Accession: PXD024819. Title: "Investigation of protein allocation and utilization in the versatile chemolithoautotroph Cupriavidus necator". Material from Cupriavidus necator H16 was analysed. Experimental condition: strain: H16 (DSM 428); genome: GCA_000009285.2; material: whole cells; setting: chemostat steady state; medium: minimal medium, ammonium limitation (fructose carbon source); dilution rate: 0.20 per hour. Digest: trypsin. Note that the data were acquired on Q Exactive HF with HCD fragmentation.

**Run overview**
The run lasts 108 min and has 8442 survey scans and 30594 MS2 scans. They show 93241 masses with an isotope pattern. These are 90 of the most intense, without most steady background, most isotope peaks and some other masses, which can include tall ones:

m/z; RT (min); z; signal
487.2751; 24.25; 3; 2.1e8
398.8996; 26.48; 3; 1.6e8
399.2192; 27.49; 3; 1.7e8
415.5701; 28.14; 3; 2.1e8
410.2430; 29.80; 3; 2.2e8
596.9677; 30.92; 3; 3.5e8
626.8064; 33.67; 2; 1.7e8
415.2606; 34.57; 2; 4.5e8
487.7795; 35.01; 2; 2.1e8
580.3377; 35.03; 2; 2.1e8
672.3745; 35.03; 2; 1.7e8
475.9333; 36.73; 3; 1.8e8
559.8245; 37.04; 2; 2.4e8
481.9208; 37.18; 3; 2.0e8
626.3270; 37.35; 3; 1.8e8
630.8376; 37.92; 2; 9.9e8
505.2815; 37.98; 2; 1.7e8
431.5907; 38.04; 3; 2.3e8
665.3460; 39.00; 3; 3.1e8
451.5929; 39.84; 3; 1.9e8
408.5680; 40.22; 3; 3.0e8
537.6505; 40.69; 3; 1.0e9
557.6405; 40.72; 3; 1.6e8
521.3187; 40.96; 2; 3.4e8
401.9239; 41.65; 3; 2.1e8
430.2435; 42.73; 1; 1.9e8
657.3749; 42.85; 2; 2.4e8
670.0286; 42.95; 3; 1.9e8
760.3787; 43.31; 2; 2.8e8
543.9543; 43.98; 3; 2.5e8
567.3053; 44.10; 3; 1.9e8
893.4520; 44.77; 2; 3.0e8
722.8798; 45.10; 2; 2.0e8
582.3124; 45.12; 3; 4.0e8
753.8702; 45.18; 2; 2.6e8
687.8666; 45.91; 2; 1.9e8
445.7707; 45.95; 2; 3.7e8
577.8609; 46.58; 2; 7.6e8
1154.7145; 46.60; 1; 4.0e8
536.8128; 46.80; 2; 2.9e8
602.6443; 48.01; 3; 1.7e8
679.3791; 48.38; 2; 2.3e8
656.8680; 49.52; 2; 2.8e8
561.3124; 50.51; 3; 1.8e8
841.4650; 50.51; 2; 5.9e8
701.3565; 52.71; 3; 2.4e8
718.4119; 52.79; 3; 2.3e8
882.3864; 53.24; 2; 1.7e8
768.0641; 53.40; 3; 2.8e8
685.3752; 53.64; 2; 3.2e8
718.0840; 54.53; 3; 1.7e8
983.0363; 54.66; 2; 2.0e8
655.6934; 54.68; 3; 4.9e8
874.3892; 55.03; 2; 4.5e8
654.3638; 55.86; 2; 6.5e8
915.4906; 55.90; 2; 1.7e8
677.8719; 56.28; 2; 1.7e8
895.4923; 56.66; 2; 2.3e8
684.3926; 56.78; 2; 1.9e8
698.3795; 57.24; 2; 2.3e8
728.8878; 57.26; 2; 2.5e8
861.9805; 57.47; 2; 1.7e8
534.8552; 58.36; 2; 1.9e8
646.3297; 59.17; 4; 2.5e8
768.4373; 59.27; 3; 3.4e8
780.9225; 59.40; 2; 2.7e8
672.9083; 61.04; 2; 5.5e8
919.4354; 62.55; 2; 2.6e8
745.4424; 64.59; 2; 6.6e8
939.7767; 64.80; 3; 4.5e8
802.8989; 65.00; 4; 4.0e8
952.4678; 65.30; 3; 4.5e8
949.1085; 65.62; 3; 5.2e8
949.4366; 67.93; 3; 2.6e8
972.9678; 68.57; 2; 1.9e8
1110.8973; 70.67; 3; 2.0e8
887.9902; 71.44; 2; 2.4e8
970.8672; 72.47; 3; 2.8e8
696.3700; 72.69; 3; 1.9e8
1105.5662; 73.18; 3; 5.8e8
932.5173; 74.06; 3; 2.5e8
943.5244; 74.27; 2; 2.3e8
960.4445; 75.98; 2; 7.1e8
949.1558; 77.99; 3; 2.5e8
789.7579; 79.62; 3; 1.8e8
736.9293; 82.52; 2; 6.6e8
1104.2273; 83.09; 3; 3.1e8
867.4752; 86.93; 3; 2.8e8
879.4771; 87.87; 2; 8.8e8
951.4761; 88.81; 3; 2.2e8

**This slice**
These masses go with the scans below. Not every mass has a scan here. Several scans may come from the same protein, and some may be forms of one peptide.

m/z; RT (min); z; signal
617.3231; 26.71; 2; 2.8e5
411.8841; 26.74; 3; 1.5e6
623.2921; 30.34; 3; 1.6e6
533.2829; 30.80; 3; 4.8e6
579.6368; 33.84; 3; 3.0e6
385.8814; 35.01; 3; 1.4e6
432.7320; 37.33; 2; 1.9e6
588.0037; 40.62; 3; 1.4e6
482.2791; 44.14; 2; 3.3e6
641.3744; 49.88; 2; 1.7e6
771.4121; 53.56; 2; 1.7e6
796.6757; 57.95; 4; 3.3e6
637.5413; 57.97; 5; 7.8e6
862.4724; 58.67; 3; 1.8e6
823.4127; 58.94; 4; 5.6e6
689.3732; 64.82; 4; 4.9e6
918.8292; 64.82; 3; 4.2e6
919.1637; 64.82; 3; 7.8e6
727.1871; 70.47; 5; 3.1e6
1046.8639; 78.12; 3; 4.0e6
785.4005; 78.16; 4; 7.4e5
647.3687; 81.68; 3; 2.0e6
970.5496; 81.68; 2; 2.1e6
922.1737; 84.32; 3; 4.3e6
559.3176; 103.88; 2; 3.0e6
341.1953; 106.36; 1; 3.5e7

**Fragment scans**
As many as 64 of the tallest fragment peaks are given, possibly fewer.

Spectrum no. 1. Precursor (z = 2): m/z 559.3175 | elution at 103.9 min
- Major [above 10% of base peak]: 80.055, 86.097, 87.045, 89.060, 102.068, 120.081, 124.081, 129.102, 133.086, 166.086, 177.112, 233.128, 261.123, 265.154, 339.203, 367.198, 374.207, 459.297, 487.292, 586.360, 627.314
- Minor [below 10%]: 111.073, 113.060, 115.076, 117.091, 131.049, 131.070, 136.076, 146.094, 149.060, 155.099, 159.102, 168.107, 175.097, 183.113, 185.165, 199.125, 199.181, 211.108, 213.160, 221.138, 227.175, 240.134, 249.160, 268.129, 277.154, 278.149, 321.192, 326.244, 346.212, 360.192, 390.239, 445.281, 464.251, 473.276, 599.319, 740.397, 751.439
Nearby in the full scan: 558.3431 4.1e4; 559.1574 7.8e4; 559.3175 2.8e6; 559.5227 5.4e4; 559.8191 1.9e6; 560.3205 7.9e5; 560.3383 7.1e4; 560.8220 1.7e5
Fragment assignments:
| m/z | ion |
|---|---|
| 86.097 | imm(L/I) |
| 233.128 | a2 |
| 261.123 | b2 |
| 360.192 | b3 |
| 473.276 | b4 |
| 586.360 | b5 |
Top hit: M[Oxidation]LVLIDIER
Estimated confidence: leaning
Source protein: Chemotaxis protein CheW (cheW1, Q0K4N3), if the peptide is right

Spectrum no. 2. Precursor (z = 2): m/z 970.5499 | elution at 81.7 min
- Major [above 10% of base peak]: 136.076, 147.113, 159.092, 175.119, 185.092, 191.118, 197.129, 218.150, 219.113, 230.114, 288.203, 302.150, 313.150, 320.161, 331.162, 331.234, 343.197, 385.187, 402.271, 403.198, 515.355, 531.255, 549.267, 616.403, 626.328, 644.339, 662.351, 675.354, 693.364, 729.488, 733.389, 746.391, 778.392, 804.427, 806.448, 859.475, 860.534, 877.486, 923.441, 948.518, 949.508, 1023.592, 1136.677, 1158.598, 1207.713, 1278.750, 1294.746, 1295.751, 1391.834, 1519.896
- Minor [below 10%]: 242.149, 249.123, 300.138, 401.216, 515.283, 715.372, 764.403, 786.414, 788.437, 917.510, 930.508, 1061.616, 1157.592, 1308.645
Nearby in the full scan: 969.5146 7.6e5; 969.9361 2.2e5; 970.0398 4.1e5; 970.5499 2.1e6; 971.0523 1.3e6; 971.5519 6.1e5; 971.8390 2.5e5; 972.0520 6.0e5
Fragment assignments:
| m/z | ion |
|---|---|
| 136.076 | imm(Y) |
| 147.113 | y1 |
| 191.118 | a2 |
| 218.150 | y2 |
| 219.113 | b2 |
| 230.114 | internal TQ |
| 242.149 | internal QL |
| 249.123 | internal FT |
| 302.150 | b3-H2O |
| 313.150 | internal TTQ-H2O |
| 320.161 | b3 |
| 331.162 | internal TTQ |
| 331.234 | y3 |
| 343.197 | internal TQL |
| 402.271 | y4 |
| 403.198 | b4-H2O |
| 515.355 | y5 |
| 531.255 | b5-H2O |
| 549.267 | b5 |
| 616.403 | y6 |
| 644.339 | b6-H2O |
| 662.351 | b6 |
| 715.372 | b7-H2O |
| 729.488 | y7 |
| 733.389 | b7 |
| 786.414 | b8-H2O |
| 804.427 | b8 |
| 860.534 | y8 |
| 917.510 | b9 |
| 1023.592 | y9 |
| 1136.677 | y10 |
| 1207.713 | y11 |
| 1278.750 | y12 |
| 1391.834 | y13 |
| 1519.896 | y14 |
Top hit: AFTTQLAALYMLTLALAK
Estimated confidence: confident
Source protein: Glutamine--fructose-6-phosphate aminotransferase [isomerizing] (glmS, Q0KF06)

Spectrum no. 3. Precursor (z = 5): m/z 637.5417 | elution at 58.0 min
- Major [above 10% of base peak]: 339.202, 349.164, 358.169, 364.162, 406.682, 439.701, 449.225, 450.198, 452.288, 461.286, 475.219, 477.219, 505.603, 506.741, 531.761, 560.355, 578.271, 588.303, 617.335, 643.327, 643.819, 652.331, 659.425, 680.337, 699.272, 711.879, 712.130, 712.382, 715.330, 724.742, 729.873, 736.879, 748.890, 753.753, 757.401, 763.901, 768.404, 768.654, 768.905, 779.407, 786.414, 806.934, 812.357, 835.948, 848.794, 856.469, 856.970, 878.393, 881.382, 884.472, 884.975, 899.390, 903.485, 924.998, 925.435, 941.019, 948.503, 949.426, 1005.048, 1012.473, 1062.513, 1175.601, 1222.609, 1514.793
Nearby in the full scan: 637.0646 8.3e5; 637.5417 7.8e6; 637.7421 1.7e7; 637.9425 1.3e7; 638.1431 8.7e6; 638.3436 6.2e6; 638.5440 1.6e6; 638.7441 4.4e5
Fragment assignments:
| m/z | ion |
|---|---|
| 339.202 | internal PLQ |
| 358.169 | y6++ |
| 364.162 | internal PEH |
| 406.682 | b7++ |
| 439.701 | y7++ |
| 452.288 | internal PLQL |
| 461.286 | internal PILH |
| 475.219 | y8++ |
| 477.219 | y4 |
| 506.741 | b9++ |
| 531.761 | y9++ |
| 560.355 | internal PILHV |
| 578.271 | y5 |
| 588.303 | y10++ |
| 643.327 | y11-H2O++ |
| 643.819 | y11-NH3++ |
| 652.331 | y11++ |
| 659.425 | internal PILHVV |
| 699.272 | internal PEHYGD |
| 715.330 | y6 |
| 724.742 | y19+++ |
| 736.879 | b13++ |
| 748.890 | y13-NH3++ |
| 753.753 | y20+++ |
| 757.401 | y13++ |
| 786.414 | b14++ |
| 806.934 | y14++ |
| 812.357 | b7 |
| 835.948 | b15++ |
| 848.794 | y23+++ |
| 856.469 | y15++ |
| 856.970 | y15++ iso1 |
| 878.393 | y7 |
| 884.472 | b16++ |
| 884.975 | b16++ iso1 |
| 924.998 | y16++ |
| 925.435 | b8 |
| 941.019 | b17++ |
| 949.426 | y8 |
| 1005.048 | b18++ |
| 1012.473 | b9 |
| 1062.513 | y9 |
| 1175.601 | y10 |
| 1222.609 | b11 |
Top hit: LPEHYGDLSPILHVVPLQLLAYHTAC[Carbamidomethyl]AR
Estimated confidence: confident
Source protein: Glutamine--fructose-6-phosphate aminotransferase [isomerizing] (glmS, Q0KF06)

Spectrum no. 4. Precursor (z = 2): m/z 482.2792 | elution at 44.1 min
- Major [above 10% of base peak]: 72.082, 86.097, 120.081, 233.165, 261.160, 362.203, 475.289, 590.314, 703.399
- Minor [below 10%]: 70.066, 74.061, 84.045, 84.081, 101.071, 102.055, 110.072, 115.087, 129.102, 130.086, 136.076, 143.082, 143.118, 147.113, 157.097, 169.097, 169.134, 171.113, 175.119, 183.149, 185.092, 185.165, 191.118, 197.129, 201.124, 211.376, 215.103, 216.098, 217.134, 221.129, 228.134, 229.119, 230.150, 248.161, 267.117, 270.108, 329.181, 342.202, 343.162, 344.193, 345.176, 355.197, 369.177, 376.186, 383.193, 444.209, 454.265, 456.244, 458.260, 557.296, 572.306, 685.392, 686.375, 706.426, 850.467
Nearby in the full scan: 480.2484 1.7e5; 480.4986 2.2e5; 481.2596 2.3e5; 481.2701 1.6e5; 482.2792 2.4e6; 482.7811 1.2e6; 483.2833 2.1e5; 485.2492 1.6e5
Fragment assignments:
| m/z | ion |
|---|---|
| 74.061 | imm(T) |
| 84.081 | imm(K-NH3) |
| 86.097 | imm(L/I) |
| 120.081 | imm(F) |
| 129.102 | y1-H2O |
| 130.086 | y1-NH3 |
| 147.113 | y1 |
| 201.124 | internal ID-CO |
| 216.098 | internal NT |
| 228.134 | internal IN |
| 229.119 | internal ID |
| 230.150 | y2-H2O |
| 233.165 | a2 |
| 248.161 | y2 |
| 261.160 | b2 |
| 329.181 | internal INT |
| 342.202 | internal IDI |
| 343.162 | internal DIN |
| 344.193 | y3-H2O |
| 345.176 | y3-NH3 |
| 362.203 | y3 |
| 376.186 | internal FID |
| 444.209 | internal DINT |
| 456.244 | internal IDIN |
| 458.260 | y4-NH3 |
| 475.289 | y4 |
| 572.306 | y5-H2O |
| 590.314 | y5 |
| 685.392 | y6-H2O |
| 686.375 | y6-NH3 |
| 703.399 | y6 |
| 850.467 | y7 |
Top hit: LFIDINTK
Estimated confidence: confident
Source protein: DGQHR domain-containing protein (H16_A3233, Q0K6R3)

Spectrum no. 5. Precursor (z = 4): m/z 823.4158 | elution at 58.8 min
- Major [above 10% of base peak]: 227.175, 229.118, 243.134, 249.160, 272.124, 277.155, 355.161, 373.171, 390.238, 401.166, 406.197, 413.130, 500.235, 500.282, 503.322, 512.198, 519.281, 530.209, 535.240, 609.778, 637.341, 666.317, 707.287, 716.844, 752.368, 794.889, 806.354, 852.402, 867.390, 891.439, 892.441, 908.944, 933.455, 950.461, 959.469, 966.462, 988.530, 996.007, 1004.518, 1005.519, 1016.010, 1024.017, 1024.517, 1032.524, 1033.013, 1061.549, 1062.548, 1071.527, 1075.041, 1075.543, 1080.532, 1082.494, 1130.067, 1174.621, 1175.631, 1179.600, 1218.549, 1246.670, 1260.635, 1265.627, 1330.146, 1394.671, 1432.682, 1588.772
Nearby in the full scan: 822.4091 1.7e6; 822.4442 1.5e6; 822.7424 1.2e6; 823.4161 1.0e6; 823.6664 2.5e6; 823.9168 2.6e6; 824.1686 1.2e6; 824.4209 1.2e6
Fragment assignments:
| m/z | ion |
|---|---|
| 227.175 | b2 |
| 229.118 | internal VE |
| 249.160 | internal IY-CO |
| 272.124 | internal GDV |
| 277.155 | internal IY |
| 373.171 | internal DGVT |
| 390.238 | b3 |
| 401.166 | internal EGDV |
| 406.197 | internal YLE |
| 500.282 | y4 |
| 503.322 | b4 |
| 519.281 | internal IYLE |
| 535.240 | internal YLEE |
| 609.778 | y10++ |
| 637.341 | y5 |
| 666.317 | y11++ |
| 716.844 | y12++ |
| 752.368 | y6 |
| 794.889 | y14++ |
| 852.402 | y15++ |
| 867.390 | y7 |
| 908.944 | y16++ |
| 933.455 | b8 |
| 950.461 | y17-H2O++ |
| 959.469 | y17++ |
| 966.462 | y8 |
| 1016.010 | y18++ |
| 1032.524 | b9 |
| 1071.527 | y19-H2O++ |
| 1080.532 | y19++ |
| 1130.067 | y20++ |
| 1179.600 | y21++ |
| 1218.549 | y10 |
| 1260.635 | b11 |
| 1265.627 | y23++ |
| 1330.146 | y24++ |
| 1394.671 | y25++ |
| 1432.682 | y12 |
| 1588.772 | y14 |
Top hit: IIYLEEGDVVELTLDGVTIHDVDDHPVER
Estimated confidence: tentative
Could also be: IIYLEEGDVVEITLDGVTIHDVDDHPVER [tentative]
Source protein: Glutamine--fructose-6-phosphate aminotransferase [isomerizing] (glmS, Q0KF06)
Probable co-eluting peptide: ELGVALGLPPEMVYR [z=2] - b2 243.134, y7 891.439, y8 1004.518, y9 1061.549, y10 1174.621

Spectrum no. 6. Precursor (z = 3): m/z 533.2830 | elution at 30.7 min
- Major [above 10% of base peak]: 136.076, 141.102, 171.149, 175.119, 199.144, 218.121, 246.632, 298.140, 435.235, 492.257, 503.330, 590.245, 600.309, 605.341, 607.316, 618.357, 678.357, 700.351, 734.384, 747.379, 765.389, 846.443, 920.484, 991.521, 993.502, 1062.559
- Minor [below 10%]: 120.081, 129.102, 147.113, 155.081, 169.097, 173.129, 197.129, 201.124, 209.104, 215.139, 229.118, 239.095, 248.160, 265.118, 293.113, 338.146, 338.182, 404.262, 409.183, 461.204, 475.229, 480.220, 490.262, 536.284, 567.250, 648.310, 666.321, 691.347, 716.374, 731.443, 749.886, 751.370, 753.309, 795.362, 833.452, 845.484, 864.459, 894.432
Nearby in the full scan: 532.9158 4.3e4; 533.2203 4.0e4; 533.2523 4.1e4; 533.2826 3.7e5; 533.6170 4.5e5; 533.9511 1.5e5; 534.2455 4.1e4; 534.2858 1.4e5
Fragment assignments:
| m/z | ion |
|---|---|
| 136.076 | imm(Y) |
| 155.081 | internal GP |
| 171.149 | a2 |
| 175.119 | y1 |
| 199.144 | b2 |
| 201.124 | internal VE-CO |
| 209.104 | internal AH |
| 218.121 | y3++ |
| 229.118 | internal VE |
| 246.632 | y4++ |
| 338.146 | internal EAH |
| 338.182 | y2 |
| 409.183 | internal EAHA |
| 435.235 | y3 |
| 475.229 | y4-NH3 |
| 492.257 | y4 |
| 536.284 | b5 |
| 600.309 | y11++ |
| 605.341 | y5 |
| 607.316 | b6 |
| 678.357 | b7 |
| 691.347 | y13-H2O++ |
| 700.351 | y13++ |
| 716.374 | y6-H2O |
| 734.384 | y6 |
| 747.379 | b8-H2O |
| 749.886 | y14++ |
| 765.389 | b8 |
| 833.452 | y7 |
| 846.443 | b9-H2O |
| 864.459 | b9 |
| 920.484 | y8 |
| 991.521 | y9 |
| 993.502 | b10 |
| 1062.559 | y10 |
Top hit: VVEAHAASVELGPYR
Estimated confidence: confident
Source protein: Glutamine--fructose-6-phosphate aminotransferase [isomerizing] (glmS, Q0KF06)

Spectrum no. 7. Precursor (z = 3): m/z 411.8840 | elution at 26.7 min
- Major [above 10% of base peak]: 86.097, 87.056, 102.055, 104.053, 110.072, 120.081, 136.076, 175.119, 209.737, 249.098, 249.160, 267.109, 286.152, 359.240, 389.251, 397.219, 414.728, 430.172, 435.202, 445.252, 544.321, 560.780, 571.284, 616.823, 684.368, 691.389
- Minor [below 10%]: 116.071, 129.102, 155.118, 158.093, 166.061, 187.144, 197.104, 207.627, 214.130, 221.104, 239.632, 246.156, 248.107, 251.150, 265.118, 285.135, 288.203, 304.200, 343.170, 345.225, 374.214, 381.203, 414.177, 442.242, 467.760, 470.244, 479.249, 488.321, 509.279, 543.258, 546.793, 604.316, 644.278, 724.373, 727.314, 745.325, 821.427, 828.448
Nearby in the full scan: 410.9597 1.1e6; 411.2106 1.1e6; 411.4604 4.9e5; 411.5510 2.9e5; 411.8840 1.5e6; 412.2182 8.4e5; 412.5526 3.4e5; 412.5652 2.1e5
Fragment assignments:
| m/z | ion |
|---|---|
| 86.097 | imm(L/I) |
| 102.055 | imm(E) |
| 110.072 | imm(H) |
| 120.081 | imm(F) |
| 136.076 | imm(Y) |
| 158.093 | y1-NH3 |
| 175.119 | y1 |
| 246.156 | y2 |
| 249.098 | internal EH-H2O |
| 249.160 | a2 |
| 267.109 | internal EH |
| 285.135 | internal HF |
| 374.214 | y3 |
| 414.177 | internal EHF |
| 414.728 | y7++ |
| 430.172 | internal YEH |
| 445.252 | y4 |
| 470.244 | y8-H2O++ |
| 479.249 | y8++ |
| 543.258 | b4 |
| 544.321 | y5 |
| 560.780 | y9++ |
| 691.389 | y6 |
| 828.448 | y7 |
Top hit: LYEHFVAQAR
Estimated confidence: confident
Source protein: D-aminoacyl-tRNA deacylase (dtd, Q0KED0)
Probable co-eluting peptide: WREGDTVTIR [z=3] - y2 288.203, y3 389.251, y4 488.321, b5 644.278, b6 745.325

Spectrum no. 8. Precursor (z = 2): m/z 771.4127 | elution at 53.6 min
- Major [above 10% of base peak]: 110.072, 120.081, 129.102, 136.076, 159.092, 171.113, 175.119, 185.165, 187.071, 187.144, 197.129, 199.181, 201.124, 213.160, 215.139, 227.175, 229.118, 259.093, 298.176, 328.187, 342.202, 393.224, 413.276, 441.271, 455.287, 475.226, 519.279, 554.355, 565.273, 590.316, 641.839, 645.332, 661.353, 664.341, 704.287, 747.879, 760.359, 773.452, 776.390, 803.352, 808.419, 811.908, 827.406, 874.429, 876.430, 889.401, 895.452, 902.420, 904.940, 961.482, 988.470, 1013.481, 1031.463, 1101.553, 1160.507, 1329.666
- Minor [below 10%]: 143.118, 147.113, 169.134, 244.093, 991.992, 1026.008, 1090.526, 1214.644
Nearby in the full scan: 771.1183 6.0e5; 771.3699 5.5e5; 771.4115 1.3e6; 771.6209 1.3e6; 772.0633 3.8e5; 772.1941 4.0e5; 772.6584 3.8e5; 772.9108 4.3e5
Fragment assignments:
| m/z | ion |
|---|---|
| 185.165 | a2 |
| 213.160 | b2 |
| 244.093 | y2-H2O |
| 328.187 | b3 |
| 342.202 | internal DLL |
| 413.276 | a4 |
| 441.271 | b4 |
| 455.287 | internal LLVE |
| 475.226 | y4 |
| 554.355 | b5 |
| 645.332 | y6 |
| 760.359 | y7 |
| 889.401 | y8 |
| 988.470 | y9 |
| 1101.553 | y10 |
| 1214.644 | y11 |
| 1329.666 | y12 |
Top hit: LVDLLVEDGLGRQD
Estimated confidence: confident
Source protein: LysR family transcriptional regulator (H16_B1374, Q0K1G1)

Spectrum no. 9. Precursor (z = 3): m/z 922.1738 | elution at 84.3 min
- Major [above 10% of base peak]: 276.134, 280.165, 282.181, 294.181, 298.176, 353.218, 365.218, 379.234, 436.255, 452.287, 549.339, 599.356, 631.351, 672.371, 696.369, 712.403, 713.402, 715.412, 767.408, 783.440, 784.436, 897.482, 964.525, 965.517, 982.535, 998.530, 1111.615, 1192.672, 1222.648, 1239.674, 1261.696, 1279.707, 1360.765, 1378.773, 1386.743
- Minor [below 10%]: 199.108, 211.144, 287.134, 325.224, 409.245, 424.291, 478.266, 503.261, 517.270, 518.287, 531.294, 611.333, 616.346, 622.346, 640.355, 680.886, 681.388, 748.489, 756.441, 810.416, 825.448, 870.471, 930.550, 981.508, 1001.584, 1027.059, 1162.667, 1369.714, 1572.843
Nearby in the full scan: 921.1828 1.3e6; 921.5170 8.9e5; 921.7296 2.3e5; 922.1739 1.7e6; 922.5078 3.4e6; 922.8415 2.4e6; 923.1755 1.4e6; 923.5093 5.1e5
Fragment assignments:
| m/z | ion |
|---|---|
| 199.108 | internal PT |
| 211.144 | internal PL |
| 276.134 | internal FQ |
| 280.165 | internal PLS-H2O |
| 282.181 | b3 |
| 287.134 | internal TNA |
| 294.181 | y2 |
| 298.176 | internal PLS |
| 325.224 | a4 |
| 353.218 | b4 |
| 365.218 | y3 |
| 409.245 | internal PTPL |
| 424.291 | a5 |
| 436.255 | y4 |
| 452.287 | b5 |
| 549.339 | y5 |
| 599.356 | b6 |
| 611.333 | y11-H2O++ |
| 672.371 | internal PLSVFQ |
| 696.369 | b7-NH3 |
| 712.403 | y6 |
| 713.402 | b7 |
| 756.441 | a8 |
| 767.408 | b8-NH3 |
| 783.440 | y7 |
| 784.436 | b8 |
| 897.482 | y8 |
| 964.525 | b10-H2O |
| 965.517 | b10-NH3 |
| 981.508 | y9-NH3 |
| 982.535 | b10 |
| 998.530 | y9 |
| 1111.615 | y10 |
| 1192.672 | b12 |
| 1222.648 | y11-NH3 |
| 1239.674 | y11 |
| 1261.696 | b13-H2O |
| 1279.707 | b13 |
| 1360.765 | b14-H2O |
| 1369.714 | y12-NH3 |
| 1378.773 | b14 |
| 1386.743 | y12 |
| 1572.843 | y14 |
Top hit: PALAVFNAPTPLSVFQITNAYLAAFK
Estimated confidence: confident
Source protein: DGQHR domain-containing protein (H16_A3233, Q0K6R3)

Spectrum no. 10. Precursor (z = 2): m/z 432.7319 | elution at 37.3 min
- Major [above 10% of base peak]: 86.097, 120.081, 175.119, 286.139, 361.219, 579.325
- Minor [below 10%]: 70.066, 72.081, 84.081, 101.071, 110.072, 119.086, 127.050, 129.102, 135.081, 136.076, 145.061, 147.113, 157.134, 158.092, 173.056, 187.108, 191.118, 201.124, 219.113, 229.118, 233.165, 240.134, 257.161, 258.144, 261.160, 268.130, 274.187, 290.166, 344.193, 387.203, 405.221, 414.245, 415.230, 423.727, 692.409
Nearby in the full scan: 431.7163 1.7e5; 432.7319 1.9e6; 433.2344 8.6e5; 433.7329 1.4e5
Fragment assignments:
| m/z | ion |
|---|---|
| 72.081 | imm(V) |
| 86.097 | imm(L/I) |
| 120.081 | imm(F) |
| 145.061 | a2 |
| 158.092 | y1-NH3 |
| 173.056 | b2 |
| 175.119 | y1 |
| 187.108 | internal SV |
| 191.118 | internal FA-CO |
| 201.124 | internal DL-CO |
| 219.113 | internal FA |
| 229.118 | internal DL |
| 233.165 | internal LF-CO |
| 257.161 | y2-NH3 |
| 258.144 | a3 |
| 261.160 | internal LF |
| 268.130 | b3-H2O |
| 274.187 | y2 |
| 286.139 | b3 |
| 290.166 | y5++ |
| 344.193 | y3-NH3 |
| 361.219 | y3 |
| 414.245 | y4-H2O |
| 415.230 | y4-NH3 |
| 423.727 | p-H2O++ |
| 579.325 | y5 |
| 692.409 | y6 |
Top hit: GDLFASVR
Estimated confidence: leaning
Source protein: Glutamine--fructose-6-phosphate aminotransferase [isomerizing] (glmS, Q0KF06), if the peptide is right

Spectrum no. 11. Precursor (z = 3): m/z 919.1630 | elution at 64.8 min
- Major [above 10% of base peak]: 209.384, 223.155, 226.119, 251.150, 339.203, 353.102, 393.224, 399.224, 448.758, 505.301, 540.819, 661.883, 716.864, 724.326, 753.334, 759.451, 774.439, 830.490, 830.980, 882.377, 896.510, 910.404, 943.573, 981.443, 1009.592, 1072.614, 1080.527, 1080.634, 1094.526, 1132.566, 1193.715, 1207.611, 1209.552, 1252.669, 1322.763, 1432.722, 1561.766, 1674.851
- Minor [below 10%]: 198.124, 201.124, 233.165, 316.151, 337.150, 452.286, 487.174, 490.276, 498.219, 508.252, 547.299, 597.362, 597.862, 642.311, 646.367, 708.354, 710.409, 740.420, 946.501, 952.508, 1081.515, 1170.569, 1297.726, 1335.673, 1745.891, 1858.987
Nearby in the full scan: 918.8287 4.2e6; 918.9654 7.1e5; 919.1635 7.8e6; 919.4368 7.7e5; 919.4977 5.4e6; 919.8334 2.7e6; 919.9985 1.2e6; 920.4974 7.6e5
Fragment assignments:
| m/z | ion |
|---|---|
| 198.124 | internal PQ-CO |
| 223.155 | a2 |
| 226.119 | internal PQ |
| 251.150 | b2 |
| 339.203 | internal PQI |
| 393.224 | y3 |
| 399.224 | b8++ |
| 448.758 | b9++ |
| 452.286 | internal PQII |
| 490.276 | b5 |
| 505.301 | b10++ |
| 508.252 | y4 |
| 540.819 | b11++ |
| 547.299 | internal PAALHG |
| 597.362 | b12++ |
| 597.862 | b12++ iso1 |
| 661.883 | b13++ |
| 708.354 | y12-NH3++ |
| 710.409 | b14++ |
| 716.864 | y12++ |
| 724.326 | y6 |
| 740.420 | b7 |
| 774.439 | b15++ |
| 830.980 | b16++ |
| 896.510 | b9 |
| 910.404 | y7 |
| 981.443 | y8 |
| 1009.592 | b10 |
| 1080.634 | b11 |
| 1094.526 | y9 |
| 1193.715 | b12 |
| 1207.611 | y10 |
| 1252.669 | y23++ |
| 1322.763 | b13 |
| 1335.673 | y11 |
| 1432.722 | y12 |
| 1561.766 | y13 |
| 1674.851 | y14 |
| 1745.891 | y15 |
Top hit: HLPAALHGVLALEPQIIAWSEDFAR via the M+1 peak
Estimated confidence: confident
Source protein: Glutamine--fructose-6-phosphate aminotransferase [isomerizing] (glmS, Q0KF06)

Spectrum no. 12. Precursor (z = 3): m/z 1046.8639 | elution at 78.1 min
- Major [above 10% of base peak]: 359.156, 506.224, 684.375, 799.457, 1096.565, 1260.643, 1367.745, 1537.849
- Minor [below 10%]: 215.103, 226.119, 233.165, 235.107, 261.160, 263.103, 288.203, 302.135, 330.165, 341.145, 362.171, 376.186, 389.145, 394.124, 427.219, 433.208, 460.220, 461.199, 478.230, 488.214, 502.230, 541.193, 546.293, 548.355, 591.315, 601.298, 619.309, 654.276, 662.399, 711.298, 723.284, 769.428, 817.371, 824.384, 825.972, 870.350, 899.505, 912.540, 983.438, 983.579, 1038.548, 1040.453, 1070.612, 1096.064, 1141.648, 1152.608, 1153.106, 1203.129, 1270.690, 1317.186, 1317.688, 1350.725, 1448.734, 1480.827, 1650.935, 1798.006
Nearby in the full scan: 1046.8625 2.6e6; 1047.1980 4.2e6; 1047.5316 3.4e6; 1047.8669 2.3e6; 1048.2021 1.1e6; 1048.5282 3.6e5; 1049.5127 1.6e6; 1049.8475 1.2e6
Fragment assignments:
| m/z | ion |
|---|---|
| 215.103 | internal VD |
| 226.119 | b3-H2O |
| 233.165 | internal FI-CO |
| 235.107 | internal DF-CO |
| 261.160 | internal FI |
| 263.103 | internal DF |
| 288.203 | y2 |
| 302.135 | internal SVD |
| 330.165 | internal IDT |
| 341.145 | b4-H2O |
| 359.156 | b4 |
| 362.171 | internal VDF |
| 376.186 | internal DFI |
| 394.124 | internal DYD |
| 433.208 | internal DFIG |
| 478.230 | a5 |
| 488.214 | b5-H2O |
| 506.224 | b5 |
| 541.193 | internal DYDF |
| 548.355 | y4 |
| 591.315 | a6 |
| 601.298 | b6-H2O |
| 619.309 | b6 |
| 662.399 | y5 |
| 684.375 | y12++ |
| 769.428 | y14++ |
| 799.457 | y6 |
| 817.371 | b8-H2O |
| 825.972 | y15++ |
| 899.505 | y16++ |
| 912.540 | y7 |
| 983.579 | y8 |
| 1038.548 | y18++ |
| 1070.612 | y9 |
| 1096.064 | y19++ |
| 1096.565 | y19++ iso1 |
| 1141.648 | y10 |
| 1152.608 | y20++ |
| 1153.106 | y20++ iso1 |
| 1203.129 | y21++ |
| 1260.643 | y22++ |
| 1270.690 | y11 |
| 1317.186 | y23++ |
| 1317.688 | y23++ iso1 |
| 1350.725 | y12-NH3 |
| 1367.745 | y12 |
| 1480.827 | y13 |
| 1537.849 | y14 |
| 1650.935 | y15 |
| 1798.006 | y16 |
Top hit: GSVDFIDTLDYDFIGLPEASAIHNFLLR
Estimated confidence: confident
Source protein: LysR family transcriptional regulator (H16_B1374, Q0K1G1)

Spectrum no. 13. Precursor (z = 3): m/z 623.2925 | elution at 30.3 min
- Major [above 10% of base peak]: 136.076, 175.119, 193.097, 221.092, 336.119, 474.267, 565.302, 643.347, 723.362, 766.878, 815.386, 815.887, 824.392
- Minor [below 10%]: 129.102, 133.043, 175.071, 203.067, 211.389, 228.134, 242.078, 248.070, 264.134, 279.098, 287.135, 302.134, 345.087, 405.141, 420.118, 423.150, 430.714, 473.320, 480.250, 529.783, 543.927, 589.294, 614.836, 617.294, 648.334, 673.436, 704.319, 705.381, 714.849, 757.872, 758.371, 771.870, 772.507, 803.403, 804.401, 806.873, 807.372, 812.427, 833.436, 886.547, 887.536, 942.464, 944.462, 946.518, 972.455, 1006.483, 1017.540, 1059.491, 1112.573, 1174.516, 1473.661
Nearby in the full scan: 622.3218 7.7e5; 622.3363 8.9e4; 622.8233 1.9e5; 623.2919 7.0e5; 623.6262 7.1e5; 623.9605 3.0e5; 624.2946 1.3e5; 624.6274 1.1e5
Fragment assignments:
| m/z | ion |
|---|---|
| 133.043 | imm(C(cam)) |
| 136.076 | imm(Y) |
| 175.071 | internal DS-CO |
| 175.119 | y1 |
| 193.097 | a2 |
| 203.067 | internal DS |
| 221.092 | b2 |
| 228.134 | internal GVA |
| 248.070 | internal SC[Carbamidomethyl] |
| 279.098 | internal YD |
| 287.135 | y2-NH3 |
| 336.119 | b3 |
| 405.141 | b4-H2O |
| 420.118 | internal DSC[Carbamidomethyl]G |
| 423.150 | b4 |
| 430.714 | y7++ |
| 474.267 | y4 |
| 480.250 | y8++ |
| 529.783 | y9++ |
| 565.302 | y10++ |
| 589.294 | y5 |
| 614.836 | y11++ |
| 617.294 | p-H2O+++ |
| 643.347 | y12++ |
| 704.319 | y6 |
| 714.849 | y13-NH3++ |
| 723.362 | y13++ |
| 757.872 | y14-H2O++ |
| 758.371 | y14-NH3++ |
| 766.878 | y14++ |
| 815.386 | y15-H2O++ |
| 815.887 | y15-H2O++ iso1 |
| 824.392 | y15++ |
| 942.464 | y8-NH3 |
| 1112.573 | y10-NH3 |
Top hit: GYDSC[Carbamidomethyl]GVAVVRDDAVER
Estimated confidence: confident
Source protein: Glutamine--fructose-6-phosphate aminotransferase [isomerizing] (glmS, Q0KF06)

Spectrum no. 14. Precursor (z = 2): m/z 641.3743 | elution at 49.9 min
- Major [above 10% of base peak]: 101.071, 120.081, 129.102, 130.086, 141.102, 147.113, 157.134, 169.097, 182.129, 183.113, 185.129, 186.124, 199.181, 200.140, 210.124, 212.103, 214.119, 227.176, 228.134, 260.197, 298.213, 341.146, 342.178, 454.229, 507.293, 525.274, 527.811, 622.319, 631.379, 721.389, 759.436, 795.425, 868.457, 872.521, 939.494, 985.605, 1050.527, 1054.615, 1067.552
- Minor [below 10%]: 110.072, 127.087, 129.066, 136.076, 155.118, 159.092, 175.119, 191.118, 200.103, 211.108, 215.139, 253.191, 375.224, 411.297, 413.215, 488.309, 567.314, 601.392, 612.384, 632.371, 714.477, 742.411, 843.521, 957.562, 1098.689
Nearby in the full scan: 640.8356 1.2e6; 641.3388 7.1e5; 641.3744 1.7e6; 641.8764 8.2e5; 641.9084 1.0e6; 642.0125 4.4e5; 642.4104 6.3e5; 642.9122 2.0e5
Fragment assignments:
| m/z | ion |
|---|---|
| 101.071 | a1 |
| 129.102 | y1-H2O |
| 130.086 | y1-NH3 |
| 147.113 | y1 |
| 200.140 | a2 |
| 210.124 | b2-H2O |
| 211.108 | b2-NH3 |
| 228.134 | b2 |
| 260.197 | y2 |
| 341.146 | internal PNE |
| 375.224 | y3 |
| 454.229 | internal PNEL |
| 488.309 | y4 |
| 527.811 | y9++ |
| 567.314 | internal PNELL |
| 601.392 | y5 |
| 632.371 | p-H2O++ |
| 714.477 | y6 |
| 843.521 | y7 |
| 957.562 | y8 |
| 1054.615 | y9 |
Top hit: QVPNELLLDIK
Estimated confidence: confident
Source protein: DGQHR domain-containing protein (H16_A3233, Q0K6R3)
Probable co-eluting peptide: NVQAFVDNFVK [z=2] - b2 214.119, b3 342.178, b4 413.215, y4 507.293, y5 622.319, y6 721.389, y7 868.457, y8 939.494, y9 1067.552

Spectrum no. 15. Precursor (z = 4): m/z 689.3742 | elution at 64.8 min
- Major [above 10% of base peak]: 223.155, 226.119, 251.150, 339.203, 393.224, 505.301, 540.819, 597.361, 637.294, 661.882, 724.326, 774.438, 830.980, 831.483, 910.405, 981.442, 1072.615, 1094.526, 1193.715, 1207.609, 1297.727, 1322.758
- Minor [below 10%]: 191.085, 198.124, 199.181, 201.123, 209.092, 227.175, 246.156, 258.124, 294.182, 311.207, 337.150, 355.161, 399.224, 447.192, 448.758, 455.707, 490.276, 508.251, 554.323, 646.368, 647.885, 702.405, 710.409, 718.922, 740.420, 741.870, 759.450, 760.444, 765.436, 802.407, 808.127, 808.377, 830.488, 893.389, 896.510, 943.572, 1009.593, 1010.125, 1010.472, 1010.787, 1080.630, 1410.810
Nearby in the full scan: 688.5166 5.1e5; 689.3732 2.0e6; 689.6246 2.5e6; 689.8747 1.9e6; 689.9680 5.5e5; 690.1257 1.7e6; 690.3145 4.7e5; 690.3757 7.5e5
Fragment assignments:
| m/z | ion |
|---|---|
| 198.124 | internal PQ-CO |
| 199.181 | internal II-CO |
| 223.155 | a2 |
| 226.119 | internal PQ |
| 227.175 | internal II |
| 246.156 | y2 |
| 251.150 | b2 |
| 258.124 | internal AW |
| 337.150 | internal EPQ-H2O |
| 339.203 | internal PQI |
| 355.161 | internal EPQ |
| 393.224 | y3 |
| 399.224 | b8++ |
| 447.192 | y7-NH3++ |
| 448.758 | b9++ |
| 455.707 | y7++ |
| 490.276 | b5 |
| 505.301 | b10++ |
| 508.251 | y4 |
| 540.819 | b11++ |
| 554.323 | b16+++ |
| 597.361 | b12++ |
| 637.294 | y5 |
| 661.882 | b13++ |
| 710.409 | b14++ |
| 724.326 | y6 |
| 740.420 | b7 |
| 765.436 | b15-H2O++ |
| 774.438 | b15++ |
| 830.980 | b16++ |
| 831.483 | b16++ iso1 |
| 896.510 | b9 |
| 910.405 | y7 |
| 981.442 | y8 |
| 1009.593 | b10 |
| 1080.630 | b11 |
| 1094.526 | y9 |
| 1193.715 | b12 |
| 1207.609 | y10 |
| 1322.758 | b13 |
Top hit: HLPAALHGVLALEPQIIAWSEDFAR
Estimated confidence: confident
Source protein: Glutamine--fructose-6-phosphate aminotransferase [isomerizing] (glmS, Q0KF06)

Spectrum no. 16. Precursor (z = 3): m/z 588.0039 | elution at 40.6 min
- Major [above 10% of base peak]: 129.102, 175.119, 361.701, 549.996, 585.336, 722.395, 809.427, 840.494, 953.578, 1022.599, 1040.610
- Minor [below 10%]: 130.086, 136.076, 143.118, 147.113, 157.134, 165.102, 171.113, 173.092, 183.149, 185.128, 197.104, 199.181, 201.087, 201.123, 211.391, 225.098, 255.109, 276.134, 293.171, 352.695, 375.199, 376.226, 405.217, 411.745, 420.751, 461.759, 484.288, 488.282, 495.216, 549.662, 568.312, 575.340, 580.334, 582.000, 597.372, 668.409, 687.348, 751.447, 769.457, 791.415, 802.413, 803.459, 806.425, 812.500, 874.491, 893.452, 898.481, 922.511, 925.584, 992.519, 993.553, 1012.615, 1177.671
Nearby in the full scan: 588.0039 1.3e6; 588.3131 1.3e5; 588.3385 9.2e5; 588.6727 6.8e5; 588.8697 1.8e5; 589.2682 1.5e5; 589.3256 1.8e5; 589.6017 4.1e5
Fragment assignments:
| m/z | ion |
|---|---|
| 157.134 | internal LA-CO |
| 173.092 | internal AT |
| 175.119 | y1 |
| 185.128 | internal LA |
| 197.104 | internal SH-CO |
| 201.087 | internal AE |
| 201.123 | internal LS |
| 225.098 | internal SH |
| 255.109 | b2-NH3 |
| 293.171 | y5++ |
| 352.695 | y6-H2O++ |
| 361.701 | y6++ |
| 375.199 | y3 |
| 376.226 | b7-H2O++ |
| 405.217 | y7++ |
| 411.745 | b8-H2O++ |
| 420.751 | b8++ |
| 461.759 | y8++ |
| 484.288 | b4 |
| 488.282 | y4 |
| 549.662 | y15+++ |
| 549.996 | y15+++ iso1 |
| 568.312 | y5-NH3 |
| 580.334 | b11-H2O++ |
| 582.000 | p-H2O+++ |
| 585.336 | y5 |
| 597.372 | b5 |
| 668.409 | b6 |
| 722.395 | y6 |
| 751.447 | b7-H2O |
| 769.457 | b7 |
| 791.415 | y7-H2O |
| 809.427 | y7 |
| 812.500 | a8 |
| 840.494 | b8 |
| 922.511 | y8 |
| 925.584 | a9 |
| 953.578 | b9 |
| 993.553 | y9 |
| 1012.615 | a10 |
| 1022.599 | b10-H2O |
| 1040.610 | b10 |
| 1177.671 | b11 |
Top hit: DRLVLATALSHPLAER
Estimated confidence: confident
Source protein: LysR family transcriptional regulator (H16_B1374, Q0K1G1)

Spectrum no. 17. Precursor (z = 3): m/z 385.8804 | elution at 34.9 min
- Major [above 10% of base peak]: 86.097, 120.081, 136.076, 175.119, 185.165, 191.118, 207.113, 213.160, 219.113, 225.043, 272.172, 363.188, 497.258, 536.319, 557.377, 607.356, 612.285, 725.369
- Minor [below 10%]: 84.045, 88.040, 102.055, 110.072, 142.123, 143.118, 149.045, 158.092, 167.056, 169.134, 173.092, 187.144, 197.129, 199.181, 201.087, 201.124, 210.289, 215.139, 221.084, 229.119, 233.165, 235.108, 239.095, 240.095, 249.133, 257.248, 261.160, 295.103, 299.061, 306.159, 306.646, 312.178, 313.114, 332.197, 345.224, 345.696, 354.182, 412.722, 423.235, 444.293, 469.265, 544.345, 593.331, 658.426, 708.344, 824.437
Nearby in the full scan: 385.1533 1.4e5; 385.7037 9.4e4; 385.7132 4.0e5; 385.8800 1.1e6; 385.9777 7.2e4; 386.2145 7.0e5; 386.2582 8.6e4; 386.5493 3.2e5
Fragment assignments:
| m/z | ion |
|---|---|
| 84.045 | imm(Q-NH3) |
| 86.097 | imm(L/I) |
| 88.040 | imm(D) |
| 110.072 | imm(H) |
| 120.081 | imm(F) |
| 158.092 | y1-NH3 |
| 175.119 | y1 |
| 185.165 | internal LV-CO |
| 191.118 | a2 |
| 201.124 | internal LD-CO |
| 213.160 | internal LV |
| 219.113 | b2 |
| 229.119 | internal LD |
| 233.165 | internal FL-CO |
| 249.133 | y4++ |
| 261.160 | internal FL |
| 306.646 | y5++ |
| 312.178 | y2 |
| 332.197 | b3 |
| 354.182 | y6-H2O++ |
| 363.188 | y6++ |
| 412.722 | y7++ |
| 469.265 | y8++ |
| 497.258 | y4 |
| 544.345 | b5 |
| 612.285 | y5 |
| 708.344 | y6-NH3 |
| 725.369 | y6 |
| 824.437 | y7 |
Top hit: AFLVLDGQHR
Estimated confidence: confident
Source protein: DGQHR domain-containing protein (H16_A3233, Q0K6R3)

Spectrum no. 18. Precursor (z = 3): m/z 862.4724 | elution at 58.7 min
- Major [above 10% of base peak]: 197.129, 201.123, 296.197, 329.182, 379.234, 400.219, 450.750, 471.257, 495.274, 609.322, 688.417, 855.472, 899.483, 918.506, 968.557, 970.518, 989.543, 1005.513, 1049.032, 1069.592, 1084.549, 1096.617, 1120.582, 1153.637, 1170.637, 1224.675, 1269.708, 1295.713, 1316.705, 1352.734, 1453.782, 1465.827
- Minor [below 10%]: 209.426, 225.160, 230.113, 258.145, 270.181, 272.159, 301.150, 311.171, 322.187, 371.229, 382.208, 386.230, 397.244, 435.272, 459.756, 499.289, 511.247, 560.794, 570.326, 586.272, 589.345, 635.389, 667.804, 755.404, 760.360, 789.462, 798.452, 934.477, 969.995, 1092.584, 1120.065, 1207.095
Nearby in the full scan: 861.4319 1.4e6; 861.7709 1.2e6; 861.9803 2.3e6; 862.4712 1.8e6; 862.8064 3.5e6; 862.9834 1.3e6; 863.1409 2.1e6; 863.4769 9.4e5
Fragment assignments:
| m/z | ion |
|---|---|
| 197.129 | internal PV |
| 201.123 | internal VT |
| 258.145 | y2-H2O |
| 272.159 | internal TVA |
| 296.197 | internal PVV |
| 371.229 | y3-H2O |
| 382.208 | internal VAPN |
| 386.230 | b8-H2O++ |
| 397.244 | internal PVVT |
| 450.750 | b9-H2O++ |
| 459.756 | b9++ |
| 495.274 | b10++ |
| 511.247 | internal PNDAL |
| 560.794 | b11++ |
| 589.345 | b6 |
| 609.322 | b12++ |
| 688.417 | b7 |
| 789.462 | b8 |
| 899.483 | y8 |
| 918.506 | b9 |
| 970.518 | y9 |
| 989.543 | b10 |
| 1069.592 | y10 |
| 1092.584 | a11 |
| 1120.582 | b11 |
| 1170.637 | y11 |
| 1224.675 | y24++ |
| 1269.708 | y12 |
| 1316.705 | b13 |
| 1465.827 | y14 |
Top hit: HGPLALVTEAMPVVTVAPNDALLEK
Estimated confidence: confident
Source protein: Glutamine--fructose-6-phosphate aminotransferase [isomerizing] (glmS, Q0KF06)
Probable co-eluting peptide: VAVTGAAGQIGYSLLFR [z=2] - b3 270.181, y2 322.187, y3 435.272, b6 499.289, b7 570.326, y5 635.389, b9 755.404, y6 798.452, y7 855.472, y8 968.557, y9 1096.617, y10 1153.637, y12 1295.713, y13 1352.734, y14 1453.782

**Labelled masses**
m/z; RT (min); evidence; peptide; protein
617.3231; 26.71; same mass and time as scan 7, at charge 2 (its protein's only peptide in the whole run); LYEHFVAQAR; dtd (rests on one peptide)
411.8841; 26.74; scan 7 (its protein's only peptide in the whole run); LYEHFVAQAR; dtd (rests on one peptide)
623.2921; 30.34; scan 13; GYDSC[Carbamidomethyl]GVAVVRDDAVER; glmS
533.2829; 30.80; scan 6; VVEAHAASVELGPYR; glmS
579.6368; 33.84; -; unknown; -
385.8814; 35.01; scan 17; AFLVLDGQHR; DGQHR domain-containing protein (Q0K6R3)
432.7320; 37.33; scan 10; GDLFASVR (uncertain); glmS, if the peptide is right
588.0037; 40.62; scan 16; DRLVLATALSHPLAER; LysR family transcriptional regulator (Q0K1G1)
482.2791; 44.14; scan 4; LFIDINTK; DGQHR domain-containing protein (Q0K6R3)
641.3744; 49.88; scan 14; QVPNELLLDIK; DGQHR domain-containing protein (Q0K6R3)
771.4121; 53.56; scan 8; LVDLLVEDGLGRQD; LysR family transcriptional regulator (Q0K1G1)
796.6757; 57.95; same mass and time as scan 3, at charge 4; LPEHYGDLSPILHVVPLQLLAYHTAC[Carbamidomethyl]AR; glmS
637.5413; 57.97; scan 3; LPEHYGDLSPILHVVPLQLLAYHTAC[Carbamidomethyl]AR; glmS
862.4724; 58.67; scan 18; HGPLALVTEAMPVVTVAPNDALLEK; glmS
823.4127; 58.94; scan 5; IIYLEEGDVVELTLDGVTIHDVDDHPVER (I or L uncertain); glmS
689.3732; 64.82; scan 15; HLPAALHGVLALEPQIIAWSEDFAR; glmS
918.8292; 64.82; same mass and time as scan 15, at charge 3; HLPAALHGVLALEPQIIAWSEDFAR; glmS
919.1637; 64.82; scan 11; HLPAALHGVLALEPQIIAWSEDFAR via the M+1 peak; glmS
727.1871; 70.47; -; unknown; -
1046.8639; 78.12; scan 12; GSVDFIDTLDYDFIGLPEASAIHNFLLR; LysR family transcriptional regulator (Q0K1G1)
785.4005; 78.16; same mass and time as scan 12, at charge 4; GSVDFIDTLDYDFIGLPEASAIHNFLLR; LysR family transcriptional regulator (Q0K1G1)
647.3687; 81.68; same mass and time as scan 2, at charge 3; AFTTQLAALYMLTLALAK; glmS
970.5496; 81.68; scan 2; AFTTQLAALYMLTLALAK; glmS
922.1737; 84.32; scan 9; PALAVFNAPTPLSVFQITNAYLAAFK; DGQHR domain-containing protein (Q0K6R3)
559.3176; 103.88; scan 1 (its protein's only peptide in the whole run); M[Oxidation]LVLIDIER (uncertain); cheW1, if the peptide is right (rests on one peptide)
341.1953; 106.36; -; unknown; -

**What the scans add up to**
- Scans 2, 3, 5, 6, 11, 13, 15 and 18: 7 peptides of Glutamine--fructose-6-phosphate aminotransferase [isomerizing] (glmS, Q0KF06). These scans cover residues 28-44, 209-237, 241-255, 407-424, 443-467, 508-532 and 568-595 of its 612 residues. Scan 10 may belong here too.
- Scans 4, 9, 14 and 17: 4 peptides of DGQHR domain-containing protein (H16_A3233, Q0K6R3). These scans cover residues 123-132, 161-168, 171-181 and 234-259 of its 344 residues.
- Scans 8, 12 and 16: 3 peptides of LysR family transcriptional regulator (H16_B1374, Q0K1G1). These scans cover residues 165-208 and 287-300 of its 300 residues.